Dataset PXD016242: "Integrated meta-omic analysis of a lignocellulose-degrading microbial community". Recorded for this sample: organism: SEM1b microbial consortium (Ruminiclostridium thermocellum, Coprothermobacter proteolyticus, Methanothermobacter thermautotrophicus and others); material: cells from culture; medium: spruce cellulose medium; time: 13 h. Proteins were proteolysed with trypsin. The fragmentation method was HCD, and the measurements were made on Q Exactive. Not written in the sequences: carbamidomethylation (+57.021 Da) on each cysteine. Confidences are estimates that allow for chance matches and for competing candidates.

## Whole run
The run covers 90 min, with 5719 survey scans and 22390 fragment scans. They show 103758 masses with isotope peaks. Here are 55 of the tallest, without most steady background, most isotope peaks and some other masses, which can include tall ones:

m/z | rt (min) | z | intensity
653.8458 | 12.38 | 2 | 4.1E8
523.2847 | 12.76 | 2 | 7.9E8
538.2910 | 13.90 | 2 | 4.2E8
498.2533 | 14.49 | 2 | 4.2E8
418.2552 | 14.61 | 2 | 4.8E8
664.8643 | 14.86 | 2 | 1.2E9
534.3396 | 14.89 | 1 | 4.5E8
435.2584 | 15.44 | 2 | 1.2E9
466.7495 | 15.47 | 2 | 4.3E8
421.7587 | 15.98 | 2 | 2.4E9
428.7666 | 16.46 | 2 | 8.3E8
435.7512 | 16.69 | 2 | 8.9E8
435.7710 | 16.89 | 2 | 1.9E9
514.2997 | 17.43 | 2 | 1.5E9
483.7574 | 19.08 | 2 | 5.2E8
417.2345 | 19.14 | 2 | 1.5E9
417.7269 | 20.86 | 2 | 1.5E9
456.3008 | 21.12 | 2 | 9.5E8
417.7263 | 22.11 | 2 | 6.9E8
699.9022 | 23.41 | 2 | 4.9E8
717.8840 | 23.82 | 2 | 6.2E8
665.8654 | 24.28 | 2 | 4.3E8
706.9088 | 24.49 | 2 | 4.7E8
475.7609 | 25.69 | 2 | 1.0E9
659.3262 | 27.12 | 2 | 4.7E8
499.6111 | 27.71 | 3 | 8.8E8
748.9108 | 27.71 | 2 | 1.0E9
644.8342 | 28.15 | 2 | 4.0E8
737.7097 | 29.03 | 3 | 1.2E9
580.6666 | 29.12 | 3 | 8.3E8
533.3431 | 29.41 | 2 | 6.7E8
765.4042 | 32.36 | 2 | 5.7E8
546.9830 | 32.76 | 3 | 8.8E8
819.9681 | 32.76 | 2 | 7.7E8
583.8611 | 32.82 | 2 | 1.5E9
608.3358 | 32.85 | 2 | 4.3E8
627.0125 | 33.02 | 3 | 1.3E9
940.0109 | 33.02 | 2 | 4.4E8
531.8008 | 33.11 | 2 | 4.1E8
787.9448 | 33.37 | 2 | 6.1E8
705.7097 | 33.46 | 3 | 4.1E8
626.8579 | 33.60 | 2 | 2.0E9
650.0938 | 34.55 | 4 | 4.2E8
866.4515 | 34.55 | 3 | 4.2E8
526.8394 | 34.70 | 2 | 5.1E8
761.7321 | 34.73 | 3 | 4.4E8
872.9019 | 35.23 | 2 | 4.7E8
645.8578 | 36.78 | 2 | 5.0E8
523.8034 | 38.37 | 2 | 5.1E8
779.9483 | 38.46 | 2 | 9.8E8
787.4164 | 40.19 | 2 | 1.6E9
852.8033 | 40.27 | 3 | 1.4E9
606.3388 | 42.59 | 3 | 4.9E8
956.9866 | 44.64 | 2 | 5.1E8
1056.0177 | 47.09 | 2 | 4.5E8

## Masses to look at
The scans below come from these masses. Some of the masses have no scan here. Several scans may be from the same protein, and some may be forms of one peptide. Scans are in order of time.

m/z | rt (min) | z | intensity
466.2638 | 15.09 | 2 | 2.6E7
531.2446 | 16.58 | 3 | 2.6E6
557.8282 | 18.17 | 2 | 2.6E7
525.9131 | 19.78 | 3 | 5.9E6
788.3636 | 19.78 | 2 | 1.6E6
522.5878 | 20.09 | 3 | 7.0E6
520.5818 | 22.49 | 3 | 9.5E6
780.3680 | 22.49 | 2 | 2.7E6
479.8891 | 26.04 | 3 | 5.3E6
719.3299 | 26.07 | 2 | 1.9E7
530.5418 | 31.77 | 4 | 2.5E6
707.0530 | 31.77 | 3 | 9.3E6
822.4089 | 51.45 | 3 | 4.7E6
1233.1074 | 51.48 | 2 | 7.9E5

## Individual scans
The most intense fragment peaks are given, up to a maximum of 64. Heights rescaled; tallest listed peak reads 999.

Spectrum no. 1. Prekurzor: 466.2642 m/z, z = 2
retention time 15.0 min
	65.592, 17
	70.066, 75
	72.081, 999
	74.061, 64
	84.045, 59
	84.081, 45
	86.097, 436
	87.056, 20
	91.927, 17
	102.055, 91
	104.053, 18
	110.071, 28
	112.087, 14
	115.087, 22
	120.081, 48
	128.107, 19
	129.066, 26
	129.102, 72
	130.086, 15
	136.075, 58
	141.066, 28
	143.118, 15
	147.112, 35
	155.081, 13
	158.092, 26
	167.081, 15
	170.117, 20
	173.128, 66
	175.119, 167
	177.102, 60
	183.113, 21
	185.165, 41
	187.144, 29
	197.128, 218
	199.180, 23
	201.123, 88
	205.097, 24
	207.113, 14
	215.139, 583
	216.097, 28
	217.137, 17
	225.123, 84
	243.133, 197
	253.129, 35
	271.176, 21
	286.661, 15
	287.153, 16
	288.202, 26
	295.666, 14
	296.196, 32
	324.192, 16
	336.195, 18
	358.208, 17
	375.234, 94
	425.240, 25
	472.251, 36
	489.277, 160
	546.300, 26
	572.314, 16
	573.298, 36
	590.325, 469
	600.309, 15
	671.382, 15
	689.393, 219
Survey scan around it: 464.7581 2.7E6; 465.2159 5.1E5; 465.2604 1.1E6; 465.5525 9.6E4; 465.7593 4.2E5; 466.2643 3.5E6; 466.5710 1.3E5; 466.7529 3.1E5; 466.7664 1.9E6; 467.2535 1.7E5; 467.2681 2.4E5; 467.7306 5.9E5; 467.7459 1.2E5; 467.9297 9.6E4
Fragment matches: {"y1": 175.12, "y2": 288.20, "y3": 375.23, "y4": 489.28, "y5": 590.33, "y5++": 295.67, "y6": 689.39, "b2": 243.13, "y1-NH3": 158.09, "y2-NH3": 271.18, "y3-NH3": 358.21, "y4-NH3": 472.25, "y5-H2O": 572.31, "y5-NH3": 573.30, "y5-H2O++": 286.66, "y5-NH3++": 287.15, "y6-H2O": 671.38, "y6-H2O++": 336.20, "b2-H2O": 225.12, "b3-H2O": 324.19, "b4-H2O": 425.24, "a1": 102.06, "a2": 215.14, "internal VT-CO": 173.13, "internal VT-H2O": 183.11, "internal VT": 201.12, "internal TN": 216.10, "immonium V": 72.08, "immonium T": 74.06, "immonium E-H2O": 84.05, "immonium L/I": 86.10, "immonium N": 87.06, "immonium R-NH3": 112.09}
Leading candidate: ELVTNSLR
Confidence in the match: almost certain, 99%
Source protein: cysteine-S-conjugate beta-lyase (Cthe_2800, A3DJ70, Acetivibrio thermocellus)

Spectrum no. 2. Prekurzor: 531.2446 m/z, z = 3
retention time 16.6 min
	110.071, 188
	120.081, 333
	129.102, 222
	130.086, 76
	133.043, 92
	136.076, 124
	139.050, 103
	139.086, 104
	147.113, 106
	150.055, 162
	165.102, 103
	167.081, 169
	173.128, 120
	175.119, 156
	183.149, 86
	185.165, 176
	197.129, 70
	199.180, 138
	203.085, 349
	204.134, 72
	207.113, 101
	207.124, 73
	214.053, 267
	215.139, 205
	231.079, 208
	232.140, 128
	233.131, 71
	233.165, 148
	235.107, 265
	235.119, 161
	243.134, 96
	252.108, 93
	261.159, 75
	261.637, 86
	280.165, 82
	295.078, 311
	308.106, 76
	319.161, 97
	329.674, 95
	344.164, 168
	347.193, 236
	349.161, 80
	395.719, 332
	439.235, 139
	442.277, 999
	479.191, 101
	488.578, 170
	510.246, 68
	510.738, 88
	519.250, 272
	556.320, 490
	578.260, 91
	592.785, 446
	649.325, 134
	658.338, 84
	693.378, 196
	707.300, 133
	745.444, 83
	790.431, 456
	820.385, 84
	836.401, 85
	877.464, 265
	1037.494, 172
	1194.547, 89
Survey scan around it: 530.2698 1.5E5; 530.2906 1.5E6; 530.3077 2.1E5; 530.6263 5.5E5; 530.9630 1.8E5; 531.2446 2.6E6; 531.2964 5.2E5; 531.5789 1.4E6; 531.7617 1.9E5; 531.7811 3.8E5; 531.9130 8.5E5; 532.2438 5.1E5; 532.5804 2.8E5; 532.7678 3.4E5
Fragment matches: {"y1": 175.12, "y2": 232.14, "y4": 442.28, "y5": 556.32, "y6": 693.38, "y6++": 347.19, "y7": 790.43, "y7++": 395.72, "y8": 877.46, "y8++": 439.24, "y9": 1037.49, "y9++": 519.25, "y10++": 592.79, "y11++": 649.33, "b2": 295.08, "y9-H2O++": 510.25, "y9-NH3++": 510.74, "b2-CH4SO": 231.08, "b3-CH4SO": 344.16, "internal PH-CO": 207.12, "internal IF-CO": 233.17, "internal PH": 235.12, "internal HN": 252.11, "internal IF": 261.16, "internal FC": 308.11, "internal PHN": 349.16, "immonium H": 110.07, "immonium F": 120.08, "immonium C(cam)": 133.04}
Leading candidate: M(+15.99)M(+15.99)IFCSPHNPIGR
Confidence in the match: almost certain, 99%
Source protein: cysteine-S-conjugate beta-lyase (Cthe_2800, A3DJ70, Acetivibrio thermocellus)

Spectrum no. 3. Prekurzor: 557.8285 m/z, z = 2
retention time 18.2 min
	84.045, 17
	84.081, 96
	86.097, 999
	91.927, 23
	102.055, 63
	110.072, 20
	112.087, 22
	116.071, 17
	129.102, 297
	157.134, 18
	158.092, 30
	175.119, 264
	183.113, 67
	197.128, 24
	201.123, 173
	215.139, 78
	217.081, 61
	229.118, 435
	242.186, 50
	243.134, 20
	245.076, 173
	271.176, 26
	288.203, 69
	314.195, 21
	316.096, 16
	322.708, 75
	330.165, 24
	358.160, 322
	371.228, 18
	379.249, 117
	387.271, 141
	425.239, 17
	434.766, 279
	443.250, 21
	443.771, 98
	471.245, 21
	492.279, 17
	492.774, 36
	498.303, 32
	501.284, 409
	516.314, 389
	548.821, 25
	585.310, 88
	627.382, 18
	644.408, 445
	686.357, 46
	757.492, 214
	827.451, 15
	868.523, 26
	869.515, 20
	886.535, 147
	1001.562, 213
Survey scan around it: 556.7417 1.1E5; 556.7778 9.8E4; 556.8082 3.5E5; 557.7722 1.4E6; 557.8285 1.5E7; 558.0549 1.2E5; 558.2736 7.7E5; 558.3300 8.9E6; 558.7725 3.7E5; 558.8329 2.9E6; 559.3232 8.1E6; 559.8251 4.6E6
Fragment matches: {"y1": 175.12, "y2": 288.20, "y3": 387.27, "y4": 516.31, "y5": 644.41, "y5++": 322.71, "y6": 757.49, "y6++": 379.25, "y7": 886.54, "y7++": 443.77, "y8": 1001.56, "y8++": 501.28, "b2": 229.12, "b3": 358.16, "b4": 471.25, "b7": 827.45, "y1-NH3": 158.09, "y2-NH3": 271.18, "y4-H2O": 498.30, "y5-NH3": 627.38, "y5-NH3++": 314.20, "y7-H2O": 868.52, "y7-NH3": 869.52, "y7-H2O++": 434.77, "y8-H2O++": 492.28, "y8-NH3++": 492.77, "a2": 201.12, "a3": 330.17, "a4": 443.25, "parent-H2O++": 548.82, "internal EL-CO": 215.14, "internal DE-CO": 217.08, "internal LK": 242.19, "internal EL": 243.13, "internal DE": 245.08, "internal ELK": 371.23, "immonium E-H2O": 84.05, "immonium K-NH3": 84.08, "immonium L/I": 86.10, "immonium E": 102.06, "immonium R-NH3": 112.09}
Leading candidate: IDELKEVLR
Confidence in the match: almost certain, 99%
Source protein: cysteine-S-conjugate beta-lyase (Cthe_2800, A3DJ70, Acetivibrio thermocellus)

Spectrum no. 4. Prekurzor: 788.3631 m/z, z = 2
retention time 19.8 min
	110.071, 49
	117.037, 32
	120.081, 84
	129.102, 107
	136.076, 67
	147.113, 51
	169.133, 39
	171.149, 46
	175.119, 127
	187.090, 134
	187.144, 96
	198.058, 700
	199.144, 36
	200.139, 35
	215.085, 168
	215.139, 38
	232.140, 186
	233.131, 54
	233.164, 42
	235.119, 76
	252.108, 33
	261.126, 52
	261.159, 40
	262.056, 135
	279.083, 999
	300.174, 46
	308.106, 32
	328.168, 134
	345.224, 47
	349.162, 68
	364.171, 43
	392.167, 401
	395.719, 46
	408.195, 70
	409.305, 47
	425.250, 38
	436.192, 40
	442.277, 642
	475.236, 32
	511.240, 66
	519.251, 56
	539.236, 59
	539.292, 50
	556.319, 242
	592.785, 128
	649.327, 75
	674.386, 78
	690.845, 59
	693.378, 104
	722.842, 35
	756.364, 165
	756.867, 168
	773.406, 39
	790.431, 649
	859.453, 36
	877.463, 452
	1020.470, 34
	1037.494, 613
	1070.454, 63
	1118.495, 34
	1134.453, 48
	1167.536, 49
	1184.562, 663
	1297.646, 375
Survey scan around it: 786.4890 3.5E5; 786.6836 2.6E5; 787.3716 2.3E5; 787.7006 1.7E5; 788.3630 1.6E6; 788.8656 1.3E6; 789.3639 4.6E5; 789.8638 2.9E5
Relative to scan 2, this peptide measures about 16.00 Da lighter. Shared peaks include that scan's y6, y7, y7++, y8, y9, y9++, y10++ and y11++. Shifted by that mass: scan 2's b2 to 279.08.
Fragment matches: {"y1": 175.12, "y2": 232.14, "y3": 345.22, "y4": 442.28, "y5": 556.32, "y6": 693.38, "y7": 790.43, "y7++": 395.72, "y8": 877.46, "y9": 1037.49, "y9++": 519.25, "y10": 1184.56, "y10++": 592.79, "y11": 1297.65, "y11++": 649.33, "y12++": 722.84, "b2": 279.08, "b3": 392.17, "b4": 539.24, "b9": 1134.45, "y4-NH3": 425.25, "y5-NH3": 539.29, "y7-NH3": 773.41, "y8-H2O": 859.45, "y9-NH3": 1020.47, "y10-NH3": 1167.54, "y12-CH4SO++": 690.85, "b2-CH4SO": 215.09, "b3-CH4SO": 328.17, "b4-CH4SO": 475.24, "b9-CH4SO": 1070.45, "a3": 364.17, "a4": 511.24, "parent-CH4SO++": 756.36, "internal M(+15.99)I-CO": 233.13, "internal IF-CO": 233.16, "internal PH": 235.12, "internal HN": 252.11, "internal M(+15.99)I": 261.13, "internal IF": 261.16, "internal FC": 308.11, "internal PHN": 349.16, "internal M(+15.99)IF": 408.20, "internal SPHN": 436.19, "immonium H": 110.07, "immonium F": 120.08, "parent-CH4SO++ iso1": 756.87}
Leading candidate: MM(+15.99)IFCSPHNPIGR
Confidence in the match: highly likely, 95%
Source protein: cysteine-S-conjugate beta-lyase (Cthe_2800, A3DJ70, Acetivibrio thermocellus)

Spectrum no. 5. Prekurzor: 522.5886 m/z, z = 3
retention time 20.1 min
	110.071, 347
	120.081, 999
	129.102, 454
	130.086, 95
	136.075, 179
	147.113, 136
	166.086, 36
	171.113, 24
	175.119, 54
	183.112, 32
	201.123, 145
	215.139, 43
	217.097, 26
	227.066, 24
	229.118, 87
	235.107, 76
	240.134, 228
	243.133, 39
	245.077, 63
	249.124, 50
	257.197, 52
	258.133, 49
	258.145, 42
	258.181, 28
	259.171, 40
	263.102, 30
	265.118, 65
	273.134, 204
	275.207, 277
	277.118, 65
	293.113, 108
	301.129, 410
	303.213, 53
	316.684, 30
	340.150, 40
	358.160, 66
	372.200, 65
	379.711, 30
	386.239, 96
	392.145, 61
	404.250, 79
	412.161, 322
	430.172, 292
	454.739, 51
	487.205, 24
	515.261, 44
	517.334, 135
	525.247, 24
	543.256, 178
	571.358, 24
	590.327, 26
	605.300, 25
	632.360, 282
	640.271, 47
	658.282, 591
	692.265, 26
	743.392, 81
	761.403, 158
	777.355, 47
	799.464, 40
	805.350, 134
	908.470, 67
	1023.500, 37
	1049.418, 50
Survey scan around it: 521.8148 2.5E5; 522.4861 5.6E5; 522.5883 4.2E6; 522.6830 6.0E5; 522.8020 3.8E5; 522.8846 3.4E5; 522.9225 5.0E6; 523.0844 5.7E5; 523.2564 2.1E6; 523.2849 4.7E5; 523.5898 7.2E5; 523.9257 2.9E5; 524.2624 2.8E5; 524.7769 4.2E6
Fragment matches: {"y1": 147.11, "y2": 275.21, "y3": 404.25, "y4": 517.33, "y4++": 259.17, "y5": 632.36, "y5++": 316.68, "y6": 761.40, "y7": 908.47, "y7++": 454.74, "y8": 1023.50, "b2": 301.13, "b3": 430.17, "b4": 543.26, "b5": 658.28, "b6": 805.35, "b8": 1049.42, "y1-H2O": 129.10, "y1-NH3": 130.09, "y2-H2O": 257.20, "y2-NH3": 258.18, "y3-H2O": 386.24, "y6-H2O": 743.39, "y6-H2O++": 372.20, "b3-H2O": 412.16, "b4-H2O": 525.25, "b5-H2O": 640.27, "a2": 273.13, "a4": 515.26, "a6": 777.36, "internal ID-CO": 201.12, "internal EI-CO": 215.14, "internal ED-H2O": 227.07, "internal ID": 229.12, "internal DF-CO": 235.11, "internal EK-H2O": 240.13, "internal EI": 243.13, "internal ED": 245.08, "internal FE-CO": 249.12, "internal EK": 258.15, "internal DF": 263.10, "internal YE-CO": 265.12, "internal FE": 277.12, "internal YE": 293.11, "internal EID-H2O": 340.15, "internal EID": 358.16, "internal DFE": 392.15, "internal EDLE": 487.21, "immonium H": 110.07, "immonium F": 120.08, "immonium Y": 136.08}
Leading candidate: HYEIDFEDLEKK
Confidence in the match: almost certain, 99%
Source protein: cysteine-S-conjugate beta-lyase (Cthe_2800, A3DJ70, Acetivibrio thermocellus)

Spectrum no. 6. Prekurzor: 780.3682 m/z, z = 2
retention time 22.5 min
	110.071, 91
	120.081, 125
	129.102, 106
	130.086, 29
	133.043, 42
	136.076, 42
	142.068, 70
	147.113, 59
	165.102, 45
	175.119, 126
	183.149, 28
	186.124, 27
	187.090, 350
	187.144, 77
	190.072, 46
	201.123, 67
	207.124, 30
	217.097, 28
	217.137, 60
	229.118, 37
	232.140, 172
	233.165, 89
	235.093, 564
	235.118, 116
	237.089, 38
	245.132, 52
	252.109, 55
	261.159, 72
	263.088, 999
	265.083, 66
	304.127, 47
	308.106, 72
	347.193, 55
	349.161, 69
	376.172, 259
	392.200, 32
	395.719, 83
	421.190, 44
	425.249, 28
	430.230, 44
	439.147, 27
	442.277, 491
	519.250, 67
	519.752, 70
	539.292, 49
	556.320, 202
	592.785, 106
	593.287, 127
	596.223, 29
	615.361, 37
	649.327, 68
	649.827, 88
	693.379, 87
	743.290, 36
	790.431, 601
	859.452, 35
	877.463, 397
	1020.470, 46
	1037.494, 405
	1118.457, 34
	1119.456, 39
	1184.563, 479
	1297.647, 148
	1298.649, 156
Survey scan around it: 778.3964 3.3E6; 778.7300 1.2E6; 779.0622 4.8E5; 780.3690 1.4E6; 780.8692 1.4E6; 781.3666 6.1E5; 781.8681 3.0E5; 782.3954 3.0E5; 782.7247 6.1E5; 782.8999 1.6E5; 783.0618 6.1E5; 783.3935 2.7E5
Relative to scan 4, this peptide measures about 15.99 Da lighter. The peaks in common include scan 4's y7++, y8, y9, y9++, y10, y10++, y11 and y11++. Moved by the same mass: that scan's b2 to 263.09, b3 to 376.17, b9 to 1118.46.
Fragment matches: {"y1": 175.12, "y2": 232.14, "y4": 442.28, "y5": 556.32, "y6": 693.38, "y6++": 347.19, "y7": 790.43, "y7++": 395.72, "y8": 877.46, "y9": 1037.49, "y9++": 519.25, "y10": 1184.56, "y10++": 592.79, "y11": 1297.65, "y11++": 649.33, "b2": 263.09, "b3": 376.17, "b9": 1118.46, "y4-NH3": 425.25, "y5-NH3": 539.29, "y8-H2O": 859.45, "y8-H2O++": 430.23, "y9-NH3": 1020.47, "a2": 235.09, "internal PH-CO": 207.12, "internal MI-CO": 217.14, "internal IF-CO": 233.17, "internal PH": 235.12, "internal MI": 245.13, "internal HN": 252.11, "internal IF": 261.16, "internal FC": 308.11, "internal PHN": 349.16, "internal MIF": 392.20, "internal IFC": 421.19, "immonium H": 110.07, "immonium F": 120.08, "immonium C(cam)": 133.04, "y9++ iso1": 519.75, "y10++ iso1": 593.29, "y11++ iso1": 649.83, "b9 iso1": 1119.46, "y11 iso1": 1298.65}
Leading candidate: MMIFCSPHNPIGR
Confidence in the match: almost certain, 99%
Source protein: cysteine-S-conjugate beta-lyase (Cthe_2800, A3DJ70, Acetivibrio thermocellus)

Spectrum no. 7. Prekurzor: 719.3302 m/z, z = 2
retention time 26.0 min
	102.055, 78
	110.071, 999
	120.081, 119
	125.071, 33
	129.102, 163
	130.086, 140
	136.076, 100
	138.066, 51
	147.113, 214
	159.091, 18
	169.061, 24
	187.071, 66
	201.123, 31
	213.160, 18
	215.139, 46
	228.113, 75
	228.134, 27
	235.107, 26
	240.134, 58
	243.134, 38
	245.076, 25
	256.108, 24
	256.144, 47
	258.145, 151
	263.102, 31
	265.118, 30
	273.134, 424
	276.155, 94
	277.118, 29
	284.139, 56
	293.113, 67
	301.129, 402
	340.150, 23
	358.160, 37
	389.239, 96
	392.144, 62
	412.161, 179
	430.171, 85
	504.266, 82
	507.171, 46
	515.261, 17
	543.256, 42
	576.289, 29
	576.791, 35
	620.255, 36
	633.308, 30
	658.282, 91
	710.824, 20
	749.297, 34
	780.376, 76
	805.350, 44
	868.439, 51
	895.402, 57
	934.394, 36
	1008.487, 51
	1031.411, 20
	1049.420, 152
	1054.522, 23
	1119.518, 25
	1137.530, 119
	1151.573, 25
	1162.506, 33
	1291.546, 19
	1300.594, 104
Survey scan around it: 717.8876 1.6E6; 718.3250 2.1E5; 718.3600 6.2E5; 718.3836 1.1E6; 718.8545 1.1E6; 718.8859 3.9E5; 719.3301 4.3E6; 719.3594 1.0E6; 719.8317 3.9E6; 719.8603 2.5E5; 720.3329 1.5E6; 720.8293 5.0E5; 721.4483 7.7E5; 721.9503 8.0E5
Against scan 5, the neutral mass is about 128.10 Da lighter. The peaks in common include that scan's b2, b3, b4, b5, b6, b8 and y1. Shifted by that mass: that scan's y3 to 276.16 (y2 here), y4 to 389.24 (y3 here), y5 to 504.27 (y4 here), y6 to 633.31 (y5 here), y7 to 780.38 (y6 here).
Fragment matches: {"y1": 147.11, "y2": 276.16, "y3": 389.24, "y4": 504.27, "y5": 633.31, "y6": 780.38, "y7": 895.40, "y8": 1008.49, "y9": 1137.53, "y10": 1300.59, "b2": 301.13, "b3": 430.17, "b4": 543.26, "b5": 658.28, "b6": 805.35, "b7": 934.39, "b8": 1049.42, "b9": 1162.51, "b10": 1291.55, "y1-H2O": 129.10, "y1-NH3": 130.09, "y2-H2O": 258.15, "y9-H2O": 1119.52, "b3-H2O": 412.16, "b8-H2O": 1031.41, "a2": 273.13, "a4": 515.26, "internal EI-CO": 215.14, "internal DF-CO": 235.11, "internal EI": 243.13, "internal ED": 245.08, "internal DF": 263.10, "internal YE-CO": 265.12, "internal FE": 277.12, "internal YE": 293.11, "internal EID-H2O": 340.15, "internal EID": 358.16, "internal DFE": 392.14, "internal DFED": 507.17, "immonium E": 102.06, "immonium H": 110.07, "immonium F": 120.08, "immonium Y": 136.08}
Leading candidate: HYEIDFEDLEK
Confidence in the match: almost certain, 99%
Source protein: cysteine-S-conjugate beta-lyase (Cthe_2800, A3DJ70, Acetivibrio thermocellus)

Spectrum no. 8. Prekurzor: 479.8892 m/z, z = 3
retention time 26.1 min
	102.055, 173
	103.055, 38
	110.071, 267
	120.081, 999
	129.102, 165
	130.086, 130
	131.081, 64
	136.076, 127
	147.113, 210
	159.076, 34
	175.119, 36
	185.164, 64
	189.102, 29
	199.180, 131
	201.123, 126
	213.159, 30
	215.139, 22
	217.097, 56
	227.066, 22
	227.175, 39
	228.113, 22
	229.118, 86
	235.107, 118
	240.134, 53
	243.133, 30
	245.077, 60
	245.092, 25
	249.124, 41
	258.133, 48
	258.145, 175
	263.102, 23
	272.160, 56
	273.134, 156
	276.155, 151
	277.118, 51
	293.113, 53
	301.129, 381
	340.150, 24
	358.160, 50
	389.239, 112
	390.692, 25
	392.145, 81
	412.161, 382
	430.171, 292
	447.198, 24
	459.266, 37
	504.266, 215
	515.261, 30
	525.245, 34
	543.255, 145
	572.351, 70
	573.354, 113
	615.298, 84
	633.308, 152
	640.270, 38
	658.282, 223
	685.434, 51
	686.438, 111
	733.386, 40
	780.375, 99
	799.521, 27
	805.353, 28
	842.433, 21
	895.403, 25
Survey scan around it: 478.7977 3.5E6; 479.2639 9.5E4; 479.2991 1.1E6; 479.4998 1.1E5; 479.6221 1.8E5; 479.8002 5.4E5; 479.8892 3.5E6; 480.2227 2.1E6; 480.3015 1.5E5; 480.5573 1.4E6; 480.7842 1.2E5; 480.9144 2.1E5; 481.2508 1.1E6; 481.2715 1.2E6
Same neutral mass as scan 7, at another charge and at about the same time. The peaks in common include scan 7's b6, y1, y2, y3, y4, y5, y6 and y7.
Fragment matches: {"y1": 147.11, "y2": 276.16, "y3": 389.24, "y4": 504.27, "y5": 633.31, "y6": 780.38, "y6++": 390.69, "y7": 895.40, "b2": 301.13, "b3": 430.17, "b4": 543.26, "b5": 658.28, "b6": 805.35, "y1-H2O": 129.10, "y1-NH3": 130.09, "y2-H2O": 258.15, "y5-H2O": 615.30, "b3-H2O": 412.16, "b4-H2O": 525.25, "b5-H2O": 640.27, "a2": 273.13, "a4": 515.26, "internal ID-CO": 201.12, "internal EI-CO": 215.14, "internal ED-H2O": 227.07, "internal ID": 229.12, "internal DF-CO": 235.11, "internal EI": 243.13, "internal ED": 245.08, "internal FE-CO": 249.12, "internal DF": 263.10, "internal FE": 277.12, "internal YE": 293.11, "internal EID-H2O": 340.15, "internal EID": 358.16, "internal DFE": 392.15, "immonium E": 102.06, "immonium H": 110.07, "immonium F": 120.08, "immonium Y": 136.08}
Leading candidate: HYEIDFEDLEK
Confidence in the match: almost certain, 99%
Source protein: cysteine-S-conjugate beta-lyase (Cthe_2800, A3DJ70, Acetivibrio thermocellus)

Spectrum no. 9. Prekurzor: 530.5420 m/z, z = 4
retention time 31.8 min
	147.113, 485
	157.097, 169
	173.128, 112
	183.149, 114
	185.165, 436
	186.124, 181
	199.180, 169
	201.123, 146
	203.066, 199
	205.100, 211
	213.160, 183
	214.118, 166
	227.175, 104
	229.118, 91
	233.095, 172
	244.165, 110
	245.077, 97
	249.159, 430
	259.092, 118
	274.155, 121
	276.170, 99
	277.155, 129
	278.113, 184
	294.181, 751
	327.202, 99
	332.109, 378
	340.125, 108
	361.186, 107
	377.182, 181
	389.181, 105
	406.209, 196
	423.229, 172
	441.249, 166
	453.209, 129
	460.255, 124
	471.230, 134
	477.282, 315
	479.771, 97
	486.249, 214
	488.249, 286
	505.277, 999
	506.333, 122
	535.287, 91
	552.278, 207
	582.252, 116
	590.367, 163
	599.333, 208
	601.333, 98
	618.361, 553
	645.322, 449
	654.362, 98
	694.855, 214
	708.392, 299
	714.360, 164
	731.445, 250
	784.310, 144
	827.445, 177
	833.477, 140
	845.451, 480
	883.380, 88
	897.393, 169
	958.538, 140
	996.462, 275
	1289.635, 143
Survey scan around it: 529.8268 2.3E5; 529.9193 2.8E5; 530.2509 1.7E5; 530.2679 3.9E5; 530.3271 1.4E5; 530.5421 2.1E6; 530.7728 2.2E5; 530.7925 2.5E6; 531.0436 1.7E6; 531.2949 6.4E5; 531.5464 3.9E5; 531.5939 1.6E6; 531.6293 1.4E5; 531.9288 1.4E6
Fragment matches: {"y1": 147.11, "y2": 294.18, "y4": 506.33, "y6": 708.39, "y7": 845.45, "y7++": 423.23, "y8": 958.54, "y8++": 479.77, "y11": 1289.64, "y11++": 645.32, "y12++": 694.86, "b3": 406.21, "b4": 505.28, "b5": 618.36, "b6": 731.45, "y2-H2O": 276.17, "y2-NH3": 277.16, "y7-H2O": 827.45, "y9-H2O++": 535.29, "b2-H2O": 274.16, "b3-NH3": 389.18, "b4-NH3": 488.25, "b5-NH3": 601.33, "a4": 477.28, "a5": 590.37, "internal VI-CO": 185.17, "internal NV-CO": 186.12, "internal IL-CO": 199.18, "internal DL-CO": 201.12, "internal SD": 203.07, "internal VI": 213.16, "internal NV": 214.12, "internal IL": 227.18, "internal DL": 229.12, "internal DE": 245.08, "internal YN": 278.11, "internal NVI": 327.20, "internal SDE": 332.11, "internal HSD": 340.13, "internal YNV": 377.18, "internal IHSD": 453.21}
Leading candidate: KYNVILVSDEIHSDLVFK
Confidence in the match: almost certain, 99%
Source protein: cysteine-S-conjugate beta-lyase (Cthe_2800, A3DJ70, Acetivibrio thermocellus)

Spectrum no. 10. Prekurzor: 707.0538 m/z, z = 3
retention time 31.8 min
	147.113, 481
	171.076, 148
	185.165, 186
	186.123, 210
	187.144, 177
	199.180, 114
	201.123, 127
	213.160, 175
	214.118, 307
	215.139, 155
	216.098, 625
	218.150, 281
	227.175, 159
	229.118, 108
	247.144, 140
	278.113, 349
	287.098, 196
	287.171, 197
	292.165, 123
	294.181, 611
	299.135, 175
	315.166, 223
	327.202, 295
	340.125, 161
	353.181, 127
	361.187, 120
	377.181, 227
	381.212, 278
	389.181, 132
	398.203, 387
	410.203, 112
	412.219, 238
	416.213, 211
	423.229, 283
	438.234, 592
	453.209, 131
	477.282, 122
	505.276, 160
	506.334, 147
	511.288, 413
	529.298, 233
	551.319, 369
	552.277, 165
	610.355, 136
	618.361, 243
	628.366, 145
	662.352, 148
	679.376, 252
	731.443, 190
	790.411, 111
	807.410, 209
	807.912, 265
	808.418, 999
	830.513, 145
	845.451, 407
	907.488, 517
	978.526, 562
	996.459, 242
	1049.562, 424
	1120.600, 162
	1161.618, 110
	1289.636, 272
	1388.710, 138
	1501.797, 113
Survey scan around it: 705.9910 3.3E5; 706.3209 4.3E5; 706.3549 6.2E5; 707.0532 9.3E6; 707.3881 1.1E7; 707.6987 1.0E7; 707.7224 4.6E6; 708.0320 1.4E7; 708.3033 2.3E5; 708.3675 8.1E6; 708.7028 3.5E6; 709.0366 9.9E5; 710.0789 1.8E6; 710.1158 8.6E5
The same neutral mass as scan 9, in a different charge state and at about the same time. Recurring here: that scan's b5, b6, y1, y2, y4, y7, y7++ and y11.
Fragment matches: {"y1": 147.11, "y2": 294.18, "y4": 506.33, "y7": 845.45, "y7++": 423.23, "y11": 1289.64, "y12": 1388.71, "y13": 1501.80, "b2": 292.17, "b4": 505.28, "b5": 618.36, "b6": 731.44, "b7": 830.51, "b10": 1161.62, "b14++": 807.41, "b3-NH3": 389.18, "a4": 477.28, "internal NVI": 327.20, "internal HSD": 340.13, "internal YNV": 377.18, "internal IHSD": 453.21, "b14++ iso1": 807.91}
Leading candidate: KYNVILVSDEIHSDLVFK
Confidence in the match: almost certain, 99%
Source protein: cysteine-S-conjugate beta-lyase (Cthe_2800, A3DJ70, Acetivibrio thermocellus)

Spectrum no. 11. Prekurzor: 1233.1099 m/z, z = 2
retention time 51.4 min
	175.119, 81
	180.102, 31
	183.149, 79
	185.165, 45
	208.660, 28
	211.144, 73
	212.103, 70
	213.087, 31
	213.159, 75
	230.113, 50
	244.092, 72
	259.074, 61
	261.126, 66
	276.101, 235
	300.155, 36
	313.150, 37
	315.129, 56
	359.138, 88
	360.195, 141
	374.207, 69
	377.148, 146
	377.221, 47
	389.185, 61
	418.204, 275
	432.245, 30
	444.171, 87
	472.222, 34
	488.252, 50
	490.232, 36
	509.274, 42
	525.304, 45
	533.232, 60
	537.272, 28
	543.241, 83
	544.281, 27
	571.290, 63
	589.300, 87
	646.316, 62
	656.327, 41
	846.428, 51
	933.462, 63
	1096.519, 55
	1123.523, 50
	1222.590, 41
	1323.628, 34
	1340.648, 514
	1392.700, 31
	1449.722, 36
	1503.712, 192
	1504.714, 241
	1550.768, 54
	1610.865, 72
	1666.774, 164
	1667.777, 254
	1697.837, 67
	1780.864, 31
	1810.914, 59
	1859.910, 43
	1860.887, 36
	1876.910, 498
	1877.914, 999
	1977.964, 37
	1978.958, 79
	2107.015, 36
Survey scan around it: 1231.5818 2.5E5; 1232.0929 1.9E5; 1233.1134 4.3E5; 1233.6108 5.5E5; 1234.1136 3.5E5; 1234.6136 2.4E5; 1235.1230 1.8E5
Fragment matches: {"y1": 175.12, "y3": 418.20, "y4": 533.23, "y5": 646.32, "y7": 846.43, "y8": 933.46, "y9": 1096.52, "y11": 1340.65, "y12": 1503.71, "y13": 1666.77, "y15": 1876.91, "y16": 1977.96, "b2": 213.16, "b3": 360.20, "b4": 488.25, "b5": 589.30, "y11-NH3": 1323.63, "b5-CH4SO": 525.30, "b5-H2O": 571.29, "a2": 185.17, "internal PI-CO": 183.15, "internal PI": 211.14, "internal QT-H2O": 212.10, "internal QT": 230.11, "internal NE": 244.09, "internal LM(+15.99)": 261.13, "internal M(+15.99)Q": 276.10, "internal M(+15.99)QT-H2O": 359.14, "internal PIY": 374.21, "internal M(+15.99)QT": 377.15, "internal LM(+15.99)Q": 389.19, "internal LM(+15.99)QT": 490.23, "internal PIYY": 537.27, "y12 iso1": 1504.71, "y13 iso1": 1667.78, "y15 iso1": 1877.91, "y16 iso1": 1978.96}
Leading candidate: VLM(+15.99)QTPIYYPFYSSILDNER
Confidence in the match: almost certain, 99%
Source protein: cysteine-S-conjugate beta-lyase (Cthe_2800, A3DJ70, Acetivibrio thermocellus)

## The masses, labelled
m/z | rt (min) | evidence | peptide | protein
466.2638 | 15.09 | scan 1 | ELVTNSLR | cysteine-S-conjugate beta-lyase (A3DJ70)
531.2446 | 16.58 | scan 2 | M(+15.99)M(+15.99)IFCSPHNPIGR | cysteine-S-conjugate beta-lyase (A3DJ70)
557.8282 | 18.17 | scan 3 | IDELKEVLR | cysteine-S-conjugate beta-lyase (A3DJ70)
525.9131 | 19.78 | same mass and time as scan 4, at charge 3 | MM(+15.99)IFCSPHNPIGR | cysteine-S-conjugate beta-lyase (A3DJ70)
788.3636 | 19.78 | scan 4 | MM(+15.99)IFCSPHNPIGR | cysteine-S-conjugate beta-lyase (A3DJ70)
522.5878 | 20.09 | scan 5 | HYEIDFEDLEKK | cysteine-S-conjugate beta-lyase (A3DJ70)
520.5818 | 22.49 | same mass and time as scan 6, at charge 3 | MMIFCSPHNPIGR | cysteine-S-conjugate beta-lyase (A3DJ70)
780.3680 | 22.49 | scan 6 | MMIFCSPHNPIGR | cysteine-S-conjugate beta-lyase (A3DJ70)
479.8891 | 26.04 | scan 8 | HYEIDFEDLEK | cysteine-S-conjugate beta-lyase (A3DJ70)
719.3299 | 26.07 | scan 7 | HYEIDFEDLEK | cysteine-S-conjugate beta-lyase (A3DJ70)
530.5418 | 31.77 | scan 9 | KYNVILVSDEIHSDLVFK | cysteine-S-conjugate beta-lyase (A3DJ70)
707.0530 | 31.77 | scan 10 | KYNVILVSDEIHSDLVFK | cysteine-S-conjugate beta-lyase (A3DJ70)
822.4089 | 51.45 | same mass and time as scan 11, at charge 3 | VLM(+15.99)QTPIYYPFYSSILDNER | cysteine-S-conjugate beta-lyase (A3DJ70)
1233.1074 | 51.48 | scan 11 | VLM(+15.99)QTPIYYPFYSSILDNER | cysteine-S-conjugate beta-lyase (A3DJ70)

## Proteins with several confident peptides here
- Scans 1, 2, 3, 4, 5, 6, 7, 8, 9, 10 and 11: 7 peptides of cysteine-S-conjugate beta-lyase (Cthe_2800, A3DJ70, Acetivibrio thermocellus). These scans cover residues 114-141, 146-157, 164-176, 180-188 and 192-209 of its 393 residues.